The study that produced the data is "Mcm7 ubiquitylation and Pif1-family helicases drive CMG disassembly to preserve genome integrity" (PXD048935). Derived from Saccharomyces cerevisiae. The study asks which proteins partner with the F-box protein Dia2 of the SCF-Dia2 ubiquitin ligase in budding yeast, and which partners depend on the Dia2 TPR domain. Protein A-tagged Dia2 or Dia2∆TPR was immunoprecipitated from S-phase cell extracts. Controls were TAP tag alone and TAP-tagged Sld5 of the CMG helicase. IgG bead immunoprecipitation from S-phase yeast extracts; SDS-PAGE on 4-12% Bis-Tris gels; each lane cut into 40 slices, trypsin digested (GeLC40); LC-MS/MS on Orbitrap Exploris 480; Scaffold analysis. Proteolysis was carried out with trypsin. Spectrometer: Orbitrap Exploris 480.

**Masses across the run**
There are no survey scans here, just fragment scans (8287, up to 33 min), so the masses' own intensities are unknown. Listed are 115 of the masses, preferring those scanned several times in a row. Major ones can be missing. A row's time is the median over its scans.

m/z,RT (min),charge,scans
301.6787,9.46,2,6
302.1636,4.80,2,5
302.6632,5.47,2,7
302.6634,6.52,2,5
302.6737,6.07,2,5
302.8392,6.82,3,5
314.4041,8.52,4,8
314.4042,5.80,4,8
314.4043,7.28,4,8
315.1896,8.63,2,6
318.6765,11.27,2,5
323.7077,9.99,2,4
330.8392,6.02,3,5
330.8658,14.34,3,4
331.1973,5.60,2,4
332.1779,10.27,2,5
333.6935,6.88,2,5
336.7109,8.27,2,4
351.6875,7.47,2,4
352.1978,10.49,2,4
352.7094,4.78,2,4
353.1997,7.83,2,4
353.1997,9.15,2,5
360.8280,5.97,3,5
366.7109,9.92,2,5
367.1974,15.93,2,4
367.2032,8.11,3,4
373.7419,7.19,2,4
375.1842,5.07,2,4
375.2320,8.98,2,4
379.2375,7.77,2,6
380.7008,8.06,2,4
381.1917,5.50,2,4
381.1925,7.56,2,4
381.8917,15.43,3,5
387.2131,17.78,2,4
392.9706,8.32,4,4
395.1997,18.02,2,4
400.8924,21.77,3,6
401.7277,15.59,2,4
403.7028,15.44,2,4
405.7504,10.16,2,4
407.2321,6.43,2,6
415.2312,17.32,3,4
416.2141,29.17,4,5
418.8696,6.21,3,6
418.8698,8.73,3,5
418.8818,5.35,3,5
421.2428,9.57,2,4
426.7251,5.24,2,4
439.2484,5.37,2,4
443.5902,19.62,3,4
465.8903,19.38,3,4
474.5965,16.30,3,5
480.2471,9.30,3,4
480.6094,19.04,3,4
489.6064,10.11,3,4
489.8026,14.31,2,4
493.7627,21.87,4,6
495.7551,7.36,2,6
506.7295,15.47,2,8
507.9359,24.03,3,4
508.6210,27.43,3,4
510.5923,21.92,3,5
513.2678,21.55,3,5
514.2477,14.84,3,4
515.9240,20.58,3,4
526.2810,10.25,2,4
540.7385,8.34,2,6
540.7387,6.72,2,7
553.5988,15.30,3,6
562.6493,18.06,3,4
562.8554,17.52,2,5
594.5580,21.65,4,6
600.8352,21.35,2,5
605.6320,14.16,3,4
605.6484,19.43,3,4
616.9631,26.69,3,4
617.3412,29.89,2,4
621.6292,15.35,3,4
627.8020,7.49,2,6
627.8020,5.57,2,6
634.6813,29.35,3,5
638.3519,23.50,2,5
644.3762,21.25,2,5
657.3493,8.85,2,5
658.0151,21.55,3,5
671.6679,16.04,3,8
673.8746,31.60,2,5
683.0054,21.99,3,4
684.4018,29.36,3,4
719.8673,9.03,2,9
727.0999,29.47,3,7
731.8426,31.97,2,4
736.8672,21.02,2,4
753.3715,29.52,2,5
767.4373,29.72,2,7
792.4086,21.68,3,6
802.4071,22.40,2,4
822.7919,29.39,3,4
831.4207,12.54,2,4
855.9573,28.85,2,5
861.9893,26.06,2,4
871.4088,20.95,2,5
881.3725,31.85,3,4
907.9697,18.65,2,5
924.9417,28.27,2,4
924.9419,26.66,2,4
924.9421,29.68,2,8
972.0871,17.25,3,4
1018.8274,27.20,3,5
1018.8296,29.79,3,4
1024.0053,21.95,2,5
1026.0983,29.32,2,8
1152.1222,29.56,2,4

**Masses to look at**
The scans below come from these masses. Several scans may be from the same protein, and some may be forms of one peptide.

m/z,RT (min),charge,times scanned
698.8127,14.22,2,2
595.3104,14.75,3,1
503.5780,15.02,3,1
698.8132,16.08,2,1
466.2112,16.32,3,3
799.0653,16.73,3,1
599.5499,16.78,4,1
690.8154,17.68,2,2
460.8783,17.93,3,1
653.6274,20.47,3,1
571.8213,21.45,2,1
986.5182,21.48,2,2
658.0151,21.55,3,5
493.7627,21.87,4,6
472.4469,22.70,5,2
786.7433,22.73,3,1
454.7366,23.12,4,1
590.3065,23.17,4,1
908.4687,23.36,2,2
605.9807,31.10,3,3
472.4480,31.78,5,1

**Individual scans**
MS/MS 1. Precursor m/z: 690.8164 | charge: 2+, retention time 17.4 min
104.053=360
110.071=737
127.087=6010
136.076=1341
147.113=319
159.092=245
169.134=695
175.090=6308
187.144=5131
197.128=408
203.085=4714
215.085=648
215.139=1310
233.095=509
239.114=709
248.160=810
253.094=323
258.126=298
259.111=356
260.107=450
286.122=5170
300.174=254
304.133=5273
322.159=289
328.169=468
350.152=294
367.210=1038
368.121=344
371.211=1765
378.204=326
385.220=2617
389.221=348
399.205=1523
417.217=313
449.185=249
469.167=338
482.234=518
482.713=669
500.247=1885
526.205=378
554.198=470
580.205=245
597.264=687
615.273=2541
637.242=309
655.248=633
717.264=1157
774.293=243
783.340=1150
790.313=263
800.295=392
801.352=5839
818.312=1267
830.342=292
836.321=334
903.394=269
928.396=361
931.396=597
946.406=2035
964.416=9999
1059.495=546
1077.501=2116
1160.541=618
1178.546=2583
Ranking:
- AMTIYWDDHTK, probability 99%
Protein: Cell division control protein 53 (CDC53, Q12018)
Fragment annotation:
104.053,immonium M
110.071,immonium H
136.076,immonium Y
147.113,y(1)
159.092,immonium W
175.090,a(2)
187.144,int(TI-CO)
197.128,int(TI-H2O)
203.085,b(2)
215.085,int(MT-H2O)
215.139,int(TI)
233.095,int(MT)
239.114,int(HT)
248.160,y(2)
253.094,int(DH)
286.122,b(3)-H2O
304.133,b(3)
350.152,int(YW)
367.210,y(3)-H2O
368.121,int(DDH)
378.204,int(TIY)
385.220,y(3)
389.221,a(4)
399.205,b(4)-H2O
417.217,b(4)
469.167,int(DDHT)
482.234,y(4)-H2O
482.713,y(7)++
500.247,y(4)
554.198,int(WDDH)
580.205,int(YWDD)
597.264,y(5)-H2O
615.273,y(5)
783.340,y(6)-H2O
801.352,y(6)
946.406,y(7)-H2O
964.416,y(7)
1059.495,y(8)-H2O
1077.501,y(8)
1160.541,y(9)-H2O
1178.546,y(9)

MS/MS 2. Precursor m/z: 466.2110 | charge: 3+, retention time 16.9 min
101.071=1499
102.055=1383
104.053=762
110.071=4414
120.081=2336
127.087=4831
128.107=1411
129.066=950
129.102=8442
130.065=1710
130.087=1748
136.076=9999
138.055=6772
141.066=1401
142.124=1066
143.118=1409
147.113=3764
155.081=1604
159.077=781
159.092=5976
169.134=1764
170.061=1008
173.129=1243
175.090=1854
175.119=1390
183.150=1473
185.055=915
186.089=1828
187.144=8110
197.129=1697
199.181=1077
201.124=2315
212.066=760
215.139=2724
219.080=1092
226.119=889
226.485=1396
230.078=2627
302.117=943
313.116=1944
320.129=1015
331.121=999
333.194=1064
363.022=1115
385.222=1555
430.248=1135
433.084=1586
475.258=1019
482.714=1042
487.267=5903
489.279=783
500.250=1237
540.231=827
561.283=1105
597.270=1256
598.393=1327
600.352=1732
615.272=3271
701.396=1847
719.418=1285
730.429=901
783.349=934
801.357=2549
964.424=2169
Relative to scan 1, this peptide measures about 15.99 Da heavier. Shared peaks include that scan's y(1), y(3), y(4), y(5), y(6), y(7) and y(7)++. Shifted by that mass: scan 1's b(2) to 219.080, b(3) to 320.129.
Ranking:
- AM[Oxidation]TIYWDDHTK, probability 99%
Protein: Cell division control protein 53 (CDC53, Q12018)
Fragment annotation:
104.053,immonium M
110.071,immonium H
129.102,y(1)-H2O
130.087,y(1)-NH3
136.076,immonium Y
147.113,y(1)
155.081,b(2)-CH4SO
159.092,immonium W
219.080,b(2)
302.117,b(3)-H2O
320.129,b(3)
385.222,y(3)
482.714,y(7)++
500.250,y(4)
597.270,y(5)-H2O
615.272,y(5)
783.349,y(6)-H2O
801.357,y(6)
964.424,y(7)

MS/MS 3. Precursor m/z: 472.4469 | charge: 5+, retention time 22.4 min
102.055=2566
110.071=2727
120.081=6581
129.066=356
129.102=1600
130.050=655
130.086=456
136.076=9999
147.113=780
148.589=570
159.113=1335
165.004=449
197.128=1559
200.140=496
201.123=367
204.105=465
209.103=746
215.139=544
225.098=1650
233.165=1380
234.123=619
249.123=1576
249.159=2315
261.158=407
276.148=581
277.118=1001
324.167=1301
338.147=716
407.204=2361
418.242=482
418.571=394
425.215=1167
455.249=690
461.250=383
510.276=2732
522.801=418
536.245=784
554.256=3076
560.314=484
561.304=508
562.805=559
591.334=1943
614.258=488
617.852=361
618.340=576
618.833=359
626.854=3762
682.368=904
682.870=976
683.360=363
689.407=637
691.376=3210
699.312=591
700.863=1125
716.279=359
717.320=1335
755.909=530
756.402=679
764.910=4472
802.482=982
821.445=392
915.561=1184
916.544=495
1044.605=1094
Ranking:
- HSVTEYIFEAHEIIKREEK, probability 99%
Protein: Cell division control protein 53 (CDC53, Q12018)
Fragment annotation:
102.055,immonium E
110.071,immonium H
120.081,immonium F
129.102,y(1)-H2O
130.086,y(1)-NH3
136.076,immonium Y
147.113,y(1)
201.123,int(VT)
204.105,b(4)-H2O++
209.103,int(AH)
225.098,b(2)
233.165,int(IF-CO)
249.123,int(FE-CO)
261.158,int(IF)
277.118,int(FE)
324.167,b(3)
338.147,int(EAH)
407.204,b(4)-H2O
418.242,y(10)+++
425.215,b(4)
461.250,y(11)+++
510.276,y(12)+++
522.801,y(8)++
536.245,b(5)-H2O
554.256,b(5)
561.304,y(4)
591.334,y(9)++
617.852,y(10)-H2O++
618.340,y(10)-NH3++
626.854,y(10)++
682.368,y(11)-H2O++
682.870,y(11)-NH3++
691.376,y(11)++
699.312,b(6)-H2O
717.320,b(6)
755.909,y(12)-H2O++
756.402,y(12)-NH3++
764.910,y(12)++
802.482,y(6)
821.445,y(13)++
915.561,y(7)
1044.605,y(8)

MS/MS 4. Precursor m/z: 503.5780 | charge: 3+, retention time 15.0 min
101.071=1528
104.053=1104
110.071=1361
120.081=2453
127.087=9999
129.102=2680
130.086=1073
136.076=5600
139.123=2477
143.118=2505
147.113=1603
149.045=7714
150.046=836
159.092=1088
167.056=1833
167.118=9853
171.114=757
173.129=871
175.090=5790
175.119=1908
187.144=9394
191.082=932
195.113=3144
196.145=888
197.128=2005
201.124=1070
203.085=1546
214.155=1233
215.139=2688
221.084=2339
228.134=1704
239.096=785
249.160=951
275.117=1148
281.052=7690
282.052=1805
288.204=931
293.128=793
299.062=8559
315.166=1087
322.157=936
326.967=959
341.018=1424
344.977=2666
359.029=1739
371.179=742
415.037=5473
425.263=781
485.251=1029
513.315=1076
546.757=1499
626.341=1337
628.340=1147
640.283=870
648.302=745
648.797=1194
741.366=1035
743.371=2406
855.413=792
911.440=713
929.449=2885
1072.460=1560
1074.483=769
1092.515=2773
Relative to scan 1, this peptide measures about 128.09 Da heavier. Shared peaks include scan 1's b(2) and y(1). Moved by the same mass: that scan's y(3) to 513.315 (y(4) here), y(4) to 628.340 (y(5) here), y(5) to 743.371 (y(6) here), y(6) to 929.449 (y(7) here), y(7) to 1092.515 (y(8) here).
Ranking:
- AMTIYWDDHTKK, probability 98%
Protein: Cell division control protein 53 (CDC53, Q12018)
Fragment annotation:
104.053,immonium M
110.071,immonium H
129.102,y(1)-H2O
130.086,y(1)-NH3
136.076,immonium Y
147.113,y(1)
159.092,immonium W
175.090,a(2)
203.085,b(2)
513.315,y(4)
546.757,y(8)++
628.340,y(5)
743.371,y(6)
911.440,y(7)-H2O
929.449,y(7)
1092.515,y(8)

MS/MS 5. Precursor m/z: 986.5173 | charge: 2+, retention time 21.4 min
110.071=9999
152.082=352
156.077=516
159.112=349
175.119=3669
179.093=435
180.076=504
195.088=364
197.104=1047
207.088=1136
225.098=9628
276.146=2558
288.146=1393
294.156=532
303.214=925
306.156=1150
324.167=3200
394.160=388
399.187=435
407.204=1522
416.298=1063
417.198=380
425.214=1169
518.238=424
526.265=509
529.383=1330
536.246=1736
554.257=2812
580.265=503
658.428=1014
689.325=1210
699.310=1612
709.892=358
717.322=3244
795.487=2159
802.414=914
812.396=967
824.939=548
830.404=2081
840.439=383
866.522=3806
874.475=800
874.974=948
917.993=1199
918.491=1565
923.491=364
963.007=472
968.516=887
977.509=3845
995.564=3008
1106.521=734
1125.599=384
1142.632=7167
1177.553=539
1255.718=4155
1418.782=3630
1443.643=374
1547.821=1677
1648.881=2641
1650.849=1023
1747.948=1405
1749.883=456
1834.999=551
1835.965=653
Compared with scan 3, the neutral mass is about 386.18 Da lighter. Shared peaks include that scan's b(2), b(3), b(4), b(5) and b(6). Moved by the same mass: that scan's y(6) to 416.298 (y(3) here), y(7) to 529.383 (y(4) here), y(8) to 658.428 (y(5) here).
Ranking:
- HSVTEYIFEAHEIIKR, probability 99%
Protein: Cell division control protein 53 (CDC53, Q12018)
Fragment annotation:
110.071,immonium H
175.119,y(1)
197.104,a(2)
207.088,b(2)-H2O
225.098,b(2)
303.214,y(2)
306.156,b(3)-H2O
324.167,b(3)
394.160,int(TEY)
407.204,b(4)-H2O
416.298,y(3)
417.198,int(SVTE)
425.214,b(4)
526.265,a(5)
529.383,y(4)
536.246,b(5)-H2O
554.257,b(5)
658.428,y(5)
689.325,a(6)
699.310,b(6)-H2O
709.892,y(11)++
717.322,b(6)
795.487,y(6)
802.414,a(7)
812.396,b(7)-H2O
824.939,y(13)++
830.404,b(7)
866.522,y(7)
874.475,y(14)++
874.974,y(14)++ M+1
917.993,y(15)++
918.491,y(15)++ M+1
977.509,parent-H2O++
995.564,y(8)
1106.521,b(9)
1125.599,y(9)-NH3
1142.632,y(9)
1177.553,b(10)
1255.718,y(10)
1418.782,y(11)
1443.643,b(12)
1547.821,y(12)
1648.881,y(13)
1747.948,y(14)

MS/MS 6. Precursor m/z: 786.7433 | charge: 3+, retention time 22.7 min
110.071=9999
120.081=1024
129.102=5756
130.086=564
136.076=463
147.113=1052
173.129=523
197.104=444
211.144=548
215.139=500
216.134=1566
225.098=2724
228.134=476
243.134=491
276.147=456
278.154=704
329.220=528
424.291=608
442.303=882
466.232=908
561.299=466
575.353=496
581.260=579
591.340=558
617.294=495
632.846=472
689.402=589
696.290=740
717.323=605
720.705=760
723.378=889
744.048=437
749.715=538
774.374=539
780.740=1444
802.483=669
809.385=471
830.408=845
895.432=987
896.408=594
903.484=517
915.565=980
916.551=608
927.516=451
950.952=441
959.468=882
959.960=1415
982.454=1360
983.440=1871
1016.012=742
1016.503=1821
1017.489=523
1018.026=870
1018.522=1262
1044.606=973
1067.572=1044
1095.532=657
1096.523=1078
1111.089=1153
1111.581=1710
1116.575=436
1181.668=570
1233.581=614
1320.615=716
The same neutral mass as scan 3, in a different charge state and at about the same time. Shared peaks include that scan's b(2), b(6), y(1), y(4), y(6), y(7), y(8) and y(9)++.
Ranking:
- HSVTEYIFEAHEIIKREEK, probability 99%
Protein: Cell division control protein 53 (CDC53, Q12018)
Fragment annotation:
110.071,immonium H
120.081,immonium F
129.102,y(1)-H2O
130.086,y(1)-NH3
136.076,immonium Y
147.113,y(1)
197.104,a(2)
215.139,int(EI-CO)
225.098,b(2)
243.134,int(EI)
561.299,y(4)
591.340,y(9)++
689.402,y(5)
717.323,b(6)
780.740,parent-H2O+++
802.483,y(6)
830.408,b(7)
915.565,y(7)
959.468,b(8)-H2O
1018.026,y(16)++
1018.522,y(16)++ M+1
1044.606,y(8)
1067.572,y(17)++
1111.089,y(18)++
1181.668,y(9)
Likely also present: LSKLEEINLSHLSSLNDSTMK, charge 3, m/z 787.08; its peaks: y(2) 278.154, b(3) 329.220, b(4) 442.303, y(4) 466.232, y(5) 581.260, b(8) 927.516, y(9) 982.454, y(10) 1095.532

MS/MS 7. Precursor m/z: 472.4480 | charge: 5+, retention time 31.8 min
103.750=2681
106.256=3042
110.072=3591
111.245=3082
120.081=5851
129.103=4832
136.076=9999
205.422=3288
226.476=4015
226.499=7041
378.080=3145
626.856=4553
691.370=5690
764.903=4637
Same precursor as scan 3, but 9 min later. The peaks in common include scan 3's y(10)++, y(11)++ and y(12)++.
Ranking:
- HSVTEYIFEAHEIIKREEK, probability 60%
- none of these, probability 40%
Protein: Cell division control protein 53 (CDC53, Q12018), if the peptide is right
Fragment annotation:
110.072,immonium H
120.081,immonium F
129.103,y(1)-H2O
136.076,immonium Y
626.856,y(10)++
691.370,y(11)++
764.903,y(12)++

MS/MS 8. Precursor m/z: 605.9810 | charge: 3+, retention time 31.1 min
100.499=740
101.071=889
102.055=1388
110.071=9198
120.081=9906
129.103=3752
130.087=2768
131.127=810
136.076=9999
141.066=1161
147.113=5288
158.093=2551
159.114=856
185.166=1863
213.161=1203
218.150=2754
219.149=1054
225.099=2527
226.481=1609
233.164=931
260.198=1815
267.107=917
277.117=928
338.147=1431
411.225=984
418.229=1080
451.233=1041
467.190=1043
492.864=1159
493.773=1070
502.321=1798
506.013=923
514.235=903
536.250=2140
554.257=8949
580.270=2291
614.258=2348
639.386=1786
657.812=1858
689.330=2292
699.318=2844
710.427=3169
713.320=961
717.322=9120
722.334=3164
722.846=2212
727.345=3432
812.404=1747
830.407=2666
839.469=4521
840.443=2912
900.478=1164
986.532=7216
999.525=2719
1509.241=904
Relative to scan 5, the neutral mass is about 156.10 Da lighter. Shared peaks include scan 5's b(2), b(5), b(6) and b(7). Shifted by that mass: that scan's y(2) to 147.113 (y(1) here), y(3) to 260.198 (y(2) here), y(5) to 502.321 (y(4) here), y(6) to 639.386 (y(5) here), y(7) to 710.427 (y(6) here).
Ranking:
- HSVTEYIFEAHEIIK, probability 99%
Protein: Cell division control protein 53 (CDC53, Q12018)
Fragment annotation:
102.055,immonium E
110.071,immonium H
120.081,immonium F
129.103,y(1)-H2O
130.087,y(1)-NH3
136.076,immonium Y
147.113,y(1)
225.099,b(2)
260.198,y(2)
267.107,int(HE)
338.147,int(EAH)
411.225,y(7)-H2O++
451.233,int(AHEI)
467.190,int(EAHE)
493.773,y(8)++
502.321,y(4)
536.250,b(5)-H2O
554.257,b(5)
580.270,b(10)-H2O++
639.386,y(5)
657.812,b(11)++
689.330,a(6)
699.318,b(6)-H2O
710.427,y(6)
713.320,b(12)-H2O++
717.322,b(6)
722.334,b(12)++
812.404,b(7)-H2O
830.407,b(7)
839.469,y(7)
986.532,y(8)

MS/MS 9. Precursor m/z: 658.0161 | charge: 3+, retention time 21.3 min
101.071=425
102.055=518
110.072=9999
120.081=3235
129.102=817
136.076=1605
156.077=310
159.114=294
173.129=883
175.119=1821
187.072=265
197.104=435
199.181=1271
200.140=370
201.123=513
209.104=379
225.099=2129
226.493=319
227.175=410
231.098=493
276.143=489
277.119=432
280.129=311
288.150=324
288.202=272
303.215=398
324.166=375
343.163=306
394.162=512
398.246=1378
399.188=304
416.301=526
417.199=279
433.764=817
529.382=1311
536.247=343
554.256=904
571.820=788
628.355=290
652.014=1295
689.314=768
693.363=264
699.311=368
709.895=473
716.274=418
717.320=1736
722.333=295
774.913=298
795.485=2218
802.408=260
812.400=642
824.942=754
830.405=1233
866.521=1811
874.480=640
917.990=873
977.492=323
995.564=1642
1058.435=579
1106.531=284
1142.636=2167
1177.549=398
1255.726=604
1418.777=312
The same neutral mass as scan 5, at another charge and at about the same time. Shared peaks include scan 5's y(8), y(9), y(10), y(11), y(11)++, y(13)++, y(14)++ and y(15)++.
Ranking:
- HSVTEYIFEAHEIIKR, probability 99%
Protein: Cell division control protein 53 (CDC53, Q12018)
Fragment annotation:
102.055,immonium E
110.072,immonium H
120.081,immonium F
136.076,immonium Y
173.129,int(VT-CO)
175.119,y(1)
197.104,a(2)
199.181,int(II-CO)
200.140,y(3)-NH3++
201.123,int(VT)
209.104,int(AH)
225.099,b(2)
227.175,int(II)
231.098,int(TE)
277.119,int(FE)
303.215,y(2)
324.166,b(3)
394.162,int(TEY)
398.246,y(6)++
416.301,y(3)
417.199,int(SVTE)
433.764,y(7)++
529.382,y(4)
536.247,b(5)-H2O
554.256,b(5)
571.820,y(9)++
628.355,y(10)++
652.014,parent-H2O+++
699.311,b(6)-H2O
709.895,y(11)++
717.320,b(6)
722.333,b(12)++
795.485,y(6)
802.408,a(7)
812.400,b(7)-H2O
824.942,y(13)++
830.405,b(7)
866.521,y(7)
874.480,y(14)++
917.990,y(15)++
995.564,y(8)
1142.636,y(9)
1177.549,b(10)
1255.726,y(10)
1418.777,y(11)

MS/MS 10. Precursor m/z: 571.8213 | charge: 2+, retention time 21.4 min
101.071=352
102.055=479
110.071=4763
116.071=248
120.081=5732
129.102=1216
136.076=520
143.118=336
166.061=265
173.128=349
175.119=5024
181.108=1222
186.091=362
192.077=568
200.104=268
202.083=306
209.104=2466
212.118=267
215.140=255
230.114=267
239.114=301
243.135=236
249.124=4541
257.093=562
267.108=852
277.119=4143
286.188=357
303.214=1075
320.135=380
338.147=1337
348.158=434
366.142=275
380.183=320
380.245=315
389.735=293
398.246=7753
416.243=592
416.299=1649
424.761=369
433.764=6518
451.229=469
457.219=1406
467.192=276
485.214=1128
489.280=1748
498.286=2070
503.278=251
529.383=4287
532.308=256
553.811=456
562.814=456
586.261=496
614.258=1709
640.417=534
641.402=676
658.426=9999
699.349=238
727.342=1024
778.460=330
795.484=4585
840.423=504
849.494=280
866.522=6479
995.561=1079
Compared with scan 5, the neutral mass is about 829.39 Da lighter. Shared peaks include that scan's y(1), y(2), y(3), y(4), y(5), y(6), y(7) and y(8). Moved by the same mass: scan 5's b(10) to 348.158 (b(3) here), b(12) to 614.258 (b(5) here).
Ranking:
- FEAHEIIKR, probability 99%
Protein: Cell division control protein 53 (CDC53, Q12018)
Fragment annotation:
102.055,immonium E
110.071,immonium H
120.081,immonium F
175.119,y(1)
181.108,int(AH-CO)
209.104,int(AH)
215.140,int(EI-CO)
239.114,int(HE-CO)
243.135,int(EI)
249.124,a(2)
267.108,int(HE)
277.119,b(2)
286.188,y(2)-NH3
303.214,y(2)
320.135,int(EAH-H2O)
338.147,int(EAH)
348.158,b(3)
389.735,y(6)-NH3++
398.246,y(6)++
416.299,y(3)
424.761,y(7)-H2O++
433.764,y(7)++
451.229,int(AHEI)
457.219,a(4)
467.192,int(EAHE)
485.214,b(4)
489.280,y(8)-H2O++
498.286,y(8)++
529.383,y(4)
562.814,parent-H2O++
586.261,a(5)
614.258,b(5)
640.417,y(5)-H2O
641.402,y(5)-NH3
658.426,y(5)
699.349,a(6)
727.342,b(6)
778.460,y(6)-NH3
795.484,y(6)
840.423,b(7)
849.494,y(7)-NH3
866.522,y(7)
995.561,y(8)

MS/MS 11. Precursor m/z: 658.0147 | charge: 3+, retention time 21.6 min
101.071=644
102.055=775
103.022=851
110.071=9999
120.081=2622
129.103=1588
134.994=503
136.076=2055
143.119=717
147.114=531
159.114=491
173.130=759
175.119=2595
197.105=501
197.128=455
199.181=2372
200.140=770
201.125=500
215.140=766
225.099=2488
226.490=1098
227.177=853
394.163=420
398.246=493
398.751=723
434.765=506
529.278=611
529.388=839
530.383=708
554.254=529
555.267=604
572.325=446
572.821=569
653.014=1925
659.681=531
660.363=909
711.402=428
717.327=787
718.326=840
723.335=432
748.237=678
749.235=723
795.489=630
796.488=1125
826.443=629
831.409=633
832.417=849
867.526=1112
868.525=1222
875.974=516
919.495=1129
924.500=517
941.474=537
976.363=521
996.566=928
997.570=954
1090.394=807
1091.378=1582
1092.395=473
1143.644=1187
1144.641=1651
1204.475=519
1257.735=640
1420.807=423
The same neutral mass as scan 5, at another charge and at about the same time. Recurring here: that scan's b(2), b(5), b(6), y(1), y(4) and y(6).
Ranking:
- HSVTEYIFEAHEIIKR, probability 90%
Protein: Cell division control protein 53 (CDC53, Q12018)
Fragment annotation:
102.055,immonium E
110.071,immonium H
120.081,immonium F
136.076,immonium Y
175.119,y(1)
197.105,a(2)
200.140,y(3)-NH3++
225.099,b(2)
394.163,int(TEY)
398.246,y(6)++
529.388,y(4)
554.254,b(5)
717.327,b(6)
795.489,y(6)

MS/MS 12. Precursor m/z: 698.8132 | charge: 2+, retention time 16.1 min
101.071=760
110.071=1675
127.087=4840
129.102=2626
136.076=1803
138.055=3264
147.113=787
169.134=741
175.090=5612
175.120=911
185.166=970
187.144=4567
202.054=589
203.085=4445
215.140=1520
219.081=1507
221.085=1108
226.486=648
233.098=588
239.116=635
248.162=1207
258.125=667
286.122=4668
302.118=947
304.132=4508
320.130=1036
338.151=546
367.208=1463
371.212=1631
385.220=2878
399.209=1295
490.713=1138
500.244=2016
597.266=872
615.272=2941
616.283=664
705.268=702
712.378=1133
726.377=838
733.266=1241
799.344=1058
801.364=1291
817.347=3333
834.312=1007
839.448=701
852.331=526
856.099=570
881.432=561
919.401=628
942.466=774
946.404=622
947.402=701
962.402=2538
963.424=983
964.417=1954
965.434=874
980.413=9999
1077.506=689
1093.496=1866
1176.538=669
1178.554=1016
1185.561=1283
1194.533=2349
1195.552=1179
The same neutral mass as scan 2, in a different charge state. A modification may sit on another residue here, which would move the fragments between the two sites. The peaks in common include that scan's y(1), y(3), y(4) and y(5).
Ranking:
- AMTIYW[Oxidation]DDHTK, probability 99%
Protein: Cell division control protein 53 (CDC53, Q12018)
Fragment annotation:
110.071,immonium H
129.102,y(1)-H2O
136.076,immonium Y
147.113,y(1)
175.090,a(2)
187.144,int(TI-CO)
203.085,b(2)
215.140,int(TI)
233.098,int(MT)
239.116,int(HT)
248.162,y(2)
286.122,b(3)-H2O
304.132,b(3)
367.208,y(3)-H2O
385.220,y(3)
399.209,b(4)-H2O
490.713,y(7)++
500.244,y(4)
597.266,y(5)-H2O
615.272,y(5)
799.344,y(6)-H2O
817.347,y(6)
962.402,y(7)-H2O
980.413,y(7)
1093.496,y(8)
1176.538,y(9)-H2O
1194.533,y(9)

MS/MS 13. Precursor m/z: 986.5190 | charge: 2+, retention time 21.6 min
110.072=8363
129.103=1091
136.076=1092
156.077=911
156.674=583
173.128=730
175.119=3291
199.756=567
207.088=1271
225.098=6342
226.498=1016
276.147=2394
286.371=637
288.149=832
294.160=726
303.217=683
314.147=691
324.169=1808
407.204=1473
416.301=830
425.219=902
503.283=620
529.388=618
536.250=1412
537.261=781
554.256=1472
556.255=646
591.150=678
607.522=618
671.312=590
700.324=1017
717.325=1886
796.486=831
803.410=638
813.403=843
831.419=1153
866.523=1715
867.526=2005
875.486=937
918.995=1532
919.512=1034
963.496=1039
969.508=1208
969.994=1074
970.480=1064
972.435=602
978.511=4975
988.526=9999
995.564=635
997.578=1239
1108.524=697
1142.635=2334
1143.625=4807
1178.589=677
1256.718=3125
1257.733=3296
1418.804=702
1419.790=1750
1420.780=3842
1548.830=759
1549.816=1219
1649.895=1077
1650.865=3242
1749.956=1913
Same neutral mass as scan 11, in a different charge state and at about the same time. Recurring here: scan 11's b(2), b(5), b(6), y(1) and y(4).
Ranking:
- HSVTEYIFEAHEIIKR, probability 99%
Protein: Cell division control protein 53 (CDC53, Q12018)
Fragment annotation:
110.072,immonium H
136.076,immonium Y
175.119,y(1)
207.088,b(2)-H2O
225.098,b(2)
303.217,y(2)
324.169,b(3)
407.204,b(4)-H2O
416.301,y(3)
425.219,b(4)
529.388,y(4)
536.250,b(5)-H2O
554.256,b(5)
717.325,b(6)
866.523,y(7)
995.564,y(8)
1142.635,y(9)
1418.804,y(11)

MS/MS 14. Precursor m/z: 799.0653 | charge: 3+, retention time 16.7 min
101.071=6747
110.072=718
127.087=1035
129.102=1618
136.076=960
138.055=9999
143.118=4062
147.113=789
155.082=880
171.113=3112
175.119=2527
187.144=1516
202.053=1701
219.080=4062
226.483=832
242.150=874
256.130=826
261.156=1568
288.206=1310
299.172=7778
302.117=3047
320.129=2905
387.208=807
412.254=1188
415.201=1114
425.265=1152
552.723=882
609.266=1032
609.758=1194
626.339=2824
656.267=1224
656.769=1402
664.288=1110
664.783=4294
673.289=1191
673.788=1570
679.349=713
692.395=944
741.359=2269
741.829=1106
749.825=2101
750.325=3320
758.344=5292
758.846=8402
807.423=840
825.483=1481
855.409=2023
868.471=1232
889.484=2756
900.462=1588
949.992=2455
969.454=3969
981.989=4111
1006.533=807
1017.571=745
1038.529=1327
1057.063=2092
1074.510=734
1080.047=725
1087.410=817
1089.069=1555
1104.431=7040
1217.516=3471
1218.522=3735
Relative to scan 2, the neutral mass is about 998.56 Da heavier. Recurring here: that scan's b(2), b(3) and y(1). Shifted by that mass, divided by the ion's charge: scan 2's y(7)++ to 981.989 (y(16)++ here).
Ranking:
- AM[Oxidation]TIYWDDHTKKPLSM[Oxidation]ALNK, probability 99%
Protein: Cell division control protein 53 (CDC53, Q12018)
Fragment annotation:
110.072,immonium H
129.102,y(1)-H2O
136.076,immonium Y
147.113,y(1)
155.082,b(2)-CH4SO
219.080,b(2)
256.130,b(3)-CH4SO
261.156,y(2)
299.172,int(ALN)
302.117,b(3)-H2O
320.129,b(3)
415.201,b(4)-H2O
679.349,y(6)
692.395,y(12)++
807.423,y(14)++
825.483,y(8)-CH4SO
889.484,y(8)
900.462,y(15)++
949.992,y(16)-CH4SO++
981.989,y(16)++
1006.533,y(17)-CH4SO++
1017.571,y(9)
1038.529,y(17)++
1057.063,y(18)-CH4SO++
1080.047,y(18)-H2O++
1089.069,y(18)++

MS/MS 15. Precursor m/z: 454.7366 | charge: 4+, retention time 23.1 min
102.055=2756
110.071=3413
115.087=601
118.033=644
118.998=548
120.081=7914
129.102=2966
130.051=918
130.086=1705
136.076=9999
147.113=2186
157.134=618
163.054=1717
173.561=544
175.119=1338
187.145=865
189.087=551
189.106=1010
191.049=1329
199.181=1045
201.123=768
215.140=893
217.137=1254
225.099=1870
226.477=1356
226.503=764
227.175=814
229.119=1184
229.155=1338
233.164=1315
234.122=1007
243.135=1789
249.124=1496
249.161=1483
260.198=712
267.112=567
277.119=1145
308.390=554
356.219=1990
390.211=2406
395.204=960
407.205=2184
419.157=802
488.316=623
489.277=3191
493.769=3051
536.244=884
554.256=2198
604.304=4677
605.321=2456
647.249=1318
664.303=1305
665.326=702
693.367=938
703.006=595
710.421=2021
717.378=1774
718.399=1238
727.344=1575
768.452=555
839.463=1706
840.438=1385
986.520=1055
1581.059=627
The same neutral mass as scan 8, in a different charge state, but 8 min earlier. Shared peaks include that scan's b(2), b(5), y(1), y(2), y(6), y(7) and y(8)++.
Ranking:
- HSVTEYIFEAHEIIK, probability 99%
Protein: Cell division control protein 53 (CDC53, Q12018)
Fragment annotation:
102.055,immonium E
110.071,immonium H
120.081,immonium F
129.102,y(1)-H2O
130.086,y(1)-NH3
136.076,immonium Y
147.113,y(1)
187.145,y(3)++
225.099,b(2)
260.198,y(2)
356.219,int(EII)
407.205,b(4)-H2O
493.769,y(8)++
536.244,b(5)-H2O
554.256,b(5)
710.421,y(6)
839.463,y(7)

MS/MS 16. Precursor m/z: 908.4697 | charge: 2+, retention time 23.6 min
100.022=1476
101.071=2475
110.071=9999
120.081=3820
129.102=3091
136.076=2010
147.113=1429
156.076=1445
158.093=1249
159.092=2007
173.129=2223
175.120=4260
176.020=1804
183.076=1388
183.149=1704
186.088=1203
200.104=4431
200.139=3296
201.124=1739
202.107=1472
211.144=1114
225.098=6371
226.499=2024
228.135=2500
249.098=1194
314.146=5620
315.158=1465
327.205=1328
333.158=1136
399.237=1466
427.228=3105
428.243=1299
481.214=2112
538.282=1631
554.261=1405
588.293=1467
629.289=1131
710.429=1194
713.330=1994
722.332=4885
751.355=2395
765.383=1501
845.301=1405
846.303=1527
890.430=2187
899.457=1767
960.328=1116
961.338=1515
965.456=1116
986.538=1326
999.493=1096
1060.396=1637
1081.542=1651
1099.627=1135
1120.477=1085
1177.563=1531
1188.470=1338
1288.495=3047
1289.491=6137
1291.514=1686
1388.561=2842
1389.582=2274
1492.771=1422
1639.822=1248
The same neutral mass as scan 8, in a different charge state, but 7 min earlier. Shared peaks include scan 8's b(2), b(5), b(12)++, y(1), y(6) and y(8).
Ranking:
- HSVTEYIFEAHEIIK, probability 99%
Protein: Cell division control protein 53 (CDC53, Q12018)
Fragment annotation:
110.071,immonium H
120.081,immonium F
129.102,y(1)-H2O
136.076,immonium Y
147.113,y(1)
225.098,b(2)
554.261,b(5)
710.429,y(6)
713.330,b(12)-H2O++
722.332,b(12)++
899.457,parent-H2O++
986.538,y(8)
1099.627,y(9)
1177.563,b(10)
1492.771,y(12)

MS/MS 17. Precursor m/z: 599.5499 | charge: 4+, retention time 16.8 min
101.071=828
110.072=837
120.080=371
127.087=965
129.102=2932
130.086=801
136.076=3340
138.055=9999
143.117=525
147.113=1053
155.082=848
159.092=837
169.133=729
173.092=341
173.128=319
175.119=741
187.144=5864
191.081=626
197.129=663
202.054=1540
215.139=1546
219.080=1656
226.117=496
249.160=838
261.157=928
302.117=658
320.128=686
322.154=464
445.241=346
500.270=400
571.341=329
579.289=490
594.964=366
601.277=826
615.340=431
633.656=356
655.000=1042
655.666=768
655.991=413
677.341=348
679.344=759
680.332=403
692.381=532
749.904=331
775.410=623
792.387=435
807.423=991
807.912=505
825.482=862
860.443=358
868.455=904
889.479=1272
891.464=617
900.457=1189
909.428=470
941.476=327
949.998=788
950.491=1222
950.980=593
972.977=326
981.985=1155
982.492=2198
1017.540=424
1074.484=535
The same neutral mass as scan 14, at another charge and at about the same time. Shared peaks include scan 14's y(1), y(2), y(6), y(8), y(12)++, y(14)++, y(15)++ and y(16)++.
Ranking:
- AM[Oxidation]TIYWDDHTKKPLSM[Oxidation]ALNK, probability 99%
Protein: Cell division control protein 53 (CDC53, Q12018)
Fragment annotation:
110.072,immonium H
129.102,y(1)-H2O
130.086,y(1)-NH3
136.076,immonium Y
147.113,y(1)
155.082,b(2)-CH4SO
159.092,immonium W
219.080,b(2)
261.157,y(2)
302.117,b(3)-H2O
320.128,b(3)
445.241,y(8)++
500.270,y(13)+++
615.340,y(11)-NH3++
655.000,y(16)+++
679.344,y(6)
692.381,y(12)++
749.904,y(13)++
775.410,y(7)-NH3
807.423,y(14)++
825.482,y(8)-CH4SO
868.455,y(15)-CH4SO++
889.479,y(8)
891.464,y(15)-H2O++
900.457,y(15)++
972.977,y(16)-H2O++
981.985,y(16)++
982.492,y(16)++ M+1

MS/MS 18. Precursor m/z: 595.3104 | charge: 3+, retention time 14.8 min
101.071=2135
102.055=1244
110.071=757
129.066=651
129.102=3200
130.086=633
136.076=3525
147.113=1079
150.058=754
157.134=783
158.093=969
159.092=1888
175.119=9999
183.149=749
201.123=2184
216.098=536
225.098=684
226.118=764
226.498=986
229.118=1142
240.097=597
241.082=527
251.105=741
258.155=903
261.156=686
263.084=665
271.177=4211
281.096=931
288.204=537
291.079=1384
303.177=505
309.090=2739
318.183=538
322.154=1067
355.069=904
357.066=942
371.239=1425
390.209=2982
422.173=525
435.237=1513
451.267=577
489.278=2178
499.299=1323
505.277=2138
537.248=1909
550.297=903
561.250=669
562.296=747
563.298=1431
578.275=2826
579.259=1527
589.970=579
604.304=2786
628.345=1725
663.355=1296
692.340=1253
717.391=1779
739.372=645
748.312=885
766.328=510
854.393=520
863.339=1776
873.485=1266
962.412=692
Ranking:
- WDDHTKKPLSMALNK, probability 80%
- none of these, probability 20%
Protein: Cell division control protein 53 (CDC53, Q12018), if the peptide is right
Fragment annotation:
110.071,immonium H
129.102,y(1)-H2O
130.086,y(1)-NH3
147.113,y(1)
159.092,immonium W
261.156,y(2)
663.355,y(6)
766.328,b(6)-NH3
873.485,y(8)

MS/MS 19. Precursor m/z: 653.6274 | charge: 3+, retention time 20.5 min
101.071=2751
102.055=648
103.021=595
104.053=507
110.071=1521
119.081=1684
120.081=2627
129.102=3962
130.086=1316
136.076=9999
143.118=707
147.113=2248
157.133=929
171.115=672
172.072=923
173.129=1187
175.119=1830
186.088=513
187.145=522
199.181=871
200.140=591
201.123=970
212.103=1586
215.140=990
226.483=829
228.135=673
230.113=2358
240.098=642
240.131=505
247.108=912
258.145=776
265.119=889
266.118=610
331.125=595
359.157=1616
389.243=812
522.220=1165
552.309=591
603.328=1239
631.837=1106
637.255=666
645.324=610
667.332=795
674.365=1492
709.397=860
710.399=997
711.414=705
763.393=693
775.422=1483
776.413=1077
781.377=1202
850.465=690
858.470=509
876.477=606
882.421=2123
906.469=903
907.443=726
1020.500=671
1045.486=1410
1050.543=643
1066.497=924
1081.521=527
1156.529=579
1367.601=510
Ranking:
- TQEYYTQYTNDYLEK, probability 99%
Protein: Cell division control protein 53 (CDC53, Q12018)
Fragment annotation:
101.071,immonium Q
102.055,immonium E
129.102,y(1)-H2O
130.086,y(1)-NH3
136.076,immonium Y
147.113,y(1)
212.103,b(2)-H2O
230.113,b(2)
258.145,y(2)-H2O
331.125,int(TND)
359.157,b(3)
389.243,y(3)
522.220,b(4)
552.309,y(4)
667.332,y(5)
781.377,y(6)
882.421,y(7)
1045.486,y(8)
1156.529,y(9)-NH3

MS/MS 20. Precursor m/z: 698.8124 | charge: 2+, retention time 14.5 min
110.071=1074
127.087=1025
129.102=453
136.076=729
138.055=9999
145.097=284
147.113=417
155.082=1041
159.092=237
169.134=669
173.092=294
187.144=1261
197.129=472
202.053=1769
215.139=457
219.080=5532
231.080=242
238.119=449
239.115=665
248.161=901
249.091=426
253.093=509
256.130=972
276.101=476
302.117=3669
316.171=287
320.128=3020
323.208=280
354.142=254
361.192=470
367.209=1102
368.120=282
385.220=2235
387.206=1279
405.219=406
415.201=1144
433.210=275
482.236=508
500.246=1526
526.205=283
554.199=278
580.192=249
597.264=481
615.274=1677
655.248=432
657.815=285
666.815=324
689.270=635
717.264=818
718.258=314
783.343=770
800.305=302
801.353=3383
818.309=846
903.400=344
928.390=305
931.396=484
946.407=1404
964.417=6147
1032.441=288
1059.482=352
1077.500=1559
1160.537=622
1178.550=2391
Same neutral mass as scan 2, at another charge, but 2 min earlier. The peaks in common include scan 2's b(2), b(3), y(1), y(3), y(4), y(5), y(6) and y(7).
Ranking:
- AM[Oxidation]TIYWDDHTK, probability 99%
Protein: Cell division control protein 53 (CDC53, Q12018)
Fragment annotation:
110.071,immonium H
129.102,y(1)-H2O
136.076,immonium Y
147.113,y(1)
155.082,b(2)-CH4SO
159.092,immonium W
187.144,int(TI-CO)
197.129,int(TI-H2O)
215.139,int(TI)
219.080,b(2)
231.080,int(M[Oxidation]T-H2O)
239.115,int(HT)
248.161,y(2)
249.091,int(M[Oxidation]T)
253.093,int(DH)
256.130,b(3)-CH4SO
302.117,b(3)-H2O
320.128,b(3)
354.142,int(DHT)
367.209,y(3)-H2O
368.120,int(DDH)
385.220,y(3)
405.219,a(4)
415.201,b(4)-H2O
433.210,b(4)
482.236,y(4)-H2O
500.246,y(4)
554.199,int(WDDH)
597.264,y(5)-H2O
615.274,y(5)
666.815,parent-CH4SO++
783.343,y(6)-H2O
801.353,y(6)
946.407,y(7)-H2O
964.417,y(7)
1059.482,y(8)-H2O
1077.500,y(8)
1160.537,y(9)-H2O
1178.550,y(9)

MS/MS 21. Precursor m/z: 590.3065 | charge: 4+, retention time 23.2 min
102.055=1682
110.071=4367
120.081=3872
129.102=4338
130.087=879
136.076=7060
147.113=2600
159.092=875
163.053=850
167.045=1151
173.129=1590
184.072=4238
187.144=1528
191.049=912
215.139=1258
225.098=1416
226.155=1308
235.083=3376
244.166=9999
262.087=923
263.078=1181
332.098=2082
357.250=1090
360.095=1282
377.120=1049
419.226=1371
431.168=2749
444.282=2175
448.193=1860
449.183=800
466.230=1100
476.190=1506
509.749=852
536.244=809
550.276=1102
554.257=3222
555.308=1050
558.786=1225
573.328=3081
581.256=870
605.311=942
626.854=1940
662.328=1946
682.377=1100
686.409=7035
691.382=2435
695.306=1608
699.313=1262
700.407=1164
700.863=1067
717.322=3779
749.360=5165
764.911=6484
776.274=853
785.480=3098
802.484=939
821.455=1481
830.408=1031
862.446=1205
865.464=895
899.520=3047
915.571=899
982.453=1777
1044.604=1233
The same neutral mass as scan 3, at another charge. Recurring here: that scan's y(1), y(6), y(7), y(8), y(10)++, y(11)++, y(12)++ and y(13)++.
Ranking:
- HSVTEYIFEAHEIIKREEK, probability 99%
Protein: Cell division control protein 53 (CDC53, Q12018)
Fragment annotation:
102.055,immonium E
110.071,immonium H
120.081,immonium F
129.102,y(1)-H2O
130.087,y(1)-NH3
136.076,immonium Y
147.113,y(1)
225.098,b(2)
536.244,b(5)-H2O
554.257,b(5)
626.854,y(10)++
682.377,y(11)-H2O++
691.382,y(11)++
699.313,b(6)-H2O
717.322,b(6)
764.911,y(12)++
802.484,y(6)
821.455,y(13)++
830.408,b(7)
915.571,y(7)
1044.604,y(8)

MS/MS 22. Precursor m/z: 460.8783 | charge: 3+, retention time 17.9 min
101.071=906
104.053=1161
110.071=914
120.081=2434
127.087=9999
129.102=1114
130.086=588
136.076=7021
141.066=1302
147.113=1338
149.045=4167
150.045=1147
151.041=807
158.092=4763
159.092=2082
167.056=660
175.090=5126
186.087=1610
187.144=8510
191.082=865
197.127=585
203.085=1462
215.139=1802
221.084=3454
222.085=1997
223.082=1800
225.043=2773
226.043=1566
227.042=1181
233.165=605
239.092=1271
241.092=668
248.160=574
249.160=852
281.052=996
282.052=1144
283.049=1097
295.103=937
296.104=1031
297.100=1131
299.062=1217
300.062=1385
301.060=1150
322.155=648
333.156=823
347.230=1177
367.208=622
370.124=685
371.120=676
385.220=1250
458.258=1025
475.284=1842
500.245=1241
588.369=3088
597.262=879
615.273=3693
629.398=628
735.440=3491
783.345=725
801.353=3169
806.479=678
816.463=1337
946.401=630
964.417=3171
Same neutral mass as scan 1, at another charge. Shared peaks include scan 1's b(2), y(1), y(2), y(3), y(4), y(5), y(6) and y(7).
Ranking:
- AMTIYWDDHTK, probability 99%
Protein: Cell division control protein 53 (CDC53, Q12018)
Fragment annotation:
104.053,immonium M
110.071,immonium H
129.102,y(1)-H2O
130.086,y(1)-NH3
136.076,immonium Y
147.113,y(1)
159.092,immonium W
175.090,a(2)
203.085,b(2)
248.160,y(2)
367.208,y(3)-H2O
385.220,y(3)
500.245,y(4)
597.262,y(5)-H2O
615.273,y(5)
783.345,y(6)-H2O
801.353,y(6)
946.401,y(7)-H2O
964.417,y(7)

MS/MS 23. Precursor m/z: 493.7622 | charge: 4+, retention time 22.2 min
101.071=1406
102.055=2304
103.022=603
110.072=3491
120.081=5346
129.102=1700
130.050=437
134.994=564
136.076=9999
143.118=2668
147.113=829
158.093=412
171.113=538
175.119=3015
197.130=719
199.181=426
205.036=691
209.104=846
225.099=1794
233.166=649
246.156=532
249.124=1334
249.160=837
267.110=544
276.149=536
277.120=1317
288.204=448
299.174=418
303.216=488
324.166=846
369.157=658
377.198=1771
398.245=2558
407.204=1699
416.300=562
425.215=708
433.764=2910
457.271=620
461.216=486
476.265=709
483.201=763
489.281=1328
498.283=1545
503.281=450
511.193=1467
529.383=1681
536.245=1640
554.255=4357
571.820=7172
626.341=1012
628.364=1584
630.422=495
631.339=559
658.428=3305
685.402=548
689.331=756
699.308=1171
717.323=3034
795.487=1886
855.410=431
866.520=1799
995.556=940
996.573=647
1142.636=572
Same neutral mass as scan 5, in a different charge state. Recurring here: that scan's y(2), y(3), y(4), y(5), y(6), y(7), y(8) and y(9).
Ranking:
- HSVTEYIFEAHEIIKR, probability 99%
Protein: Cell division control protein 53 (CDC53, Q12018)
Fragment annotation:
102.055,immonium E
110.072,immonium H
120.081,immonium F
136.076,immonium Y
158.093,y(1)-NH3
175.119,y(1)
209.104,int(AH)
225.099,b(2)
249.124,int(FE-CO)
267.110,int(HE)
277.120,int(FE)
303.216,y(2)
324.166,b(3)
398.245,y(6)++
407.204,b(4)-H2O
416.300,y(3)
425.215,b(4)
433.764,y(7)++
489.281,y(8)-H2O++
498.283,y(8)++
529.383,y(4)
536.245,b(5)-H2O
554.255,b(5)
571.820,y(9)++
628.364,y(10)++
658.428,y(5)
689.331,a(6)
699.308,b(6)-H2O
717.323,b(6)
795.487,y(6)
866.520,y(7)
995.556,y(8)
1142.636,y(9)

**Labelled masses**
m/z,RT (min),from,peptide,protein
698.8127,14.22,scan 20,AM[Oxidation]TIYWDDHTK,CDC53
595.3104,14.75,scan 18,WDDHTKKPLSMALNK (uncertain),"CDC53, if the peptide is right"
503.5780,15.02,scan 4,AMTIYWDDHTKK,CDC53
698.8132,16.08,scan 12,AMTIYW[Oxidation]DDHTK,CDC53
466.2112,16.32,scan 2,AM[Oxidation]TIYWDDHTK,CDC53
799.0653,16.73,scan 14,AM[Oxidation]TIYWDDHTKKPLSM[Oxidation]ALNK,CDC53
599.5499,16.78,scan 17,AM[Oxidation]TIYWDDHTKKPLSM[Oxidation]ALNK,CDC53
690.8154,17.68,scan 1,AMTIYWDDHTK,CDC53
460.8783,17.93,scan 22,AMTIYWDDHTK,CDC53
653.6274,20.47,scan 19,TQEYYTQYTNDYLEK,CDC53
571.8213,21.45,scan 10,FEAHEIIKR,CDC53
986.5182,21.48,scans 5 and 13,HSVTEYIFEAHEIIKR,CDC53
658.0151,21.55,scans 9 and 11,HSVTEYIFEAHEIIKR,CDC53
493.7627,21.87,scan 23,HSVTEYIFEAHEIIKR,CDC53
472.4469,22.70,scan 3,HSVTEYIFEAHEIIKREEK,CDC53
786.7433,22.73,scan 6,HSVTEYIFEAHEIIKREEK,CDC53
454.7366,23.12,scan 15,HSVTEYIFEAHEIIK,CDC53
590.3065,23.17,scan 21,HSVTEYIFEAHEIIKREEK,CDC53
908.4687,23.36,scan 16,HSVTEYIFEAHEIIK,CDC53
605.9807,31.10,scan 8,HSVTEYIFEAHEIIK,CDC53
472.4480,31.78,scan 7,HSVTEYIFEAHEIIKREEK (uncertain),"CDC53, if the peptide is right"

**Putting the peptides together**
- Scans 1, 2, 3, 4, 5, 6, 8, 9, 10, 11, 12, 13, 14, 15, 16, 17, 19, 20, 21, 22 and 23: 8 peptides of Cell division control protein 53 (CDC53, Q12018). These scans cover residues 232-285 of its 815 residues. Scans 7 and 18 may belong here too.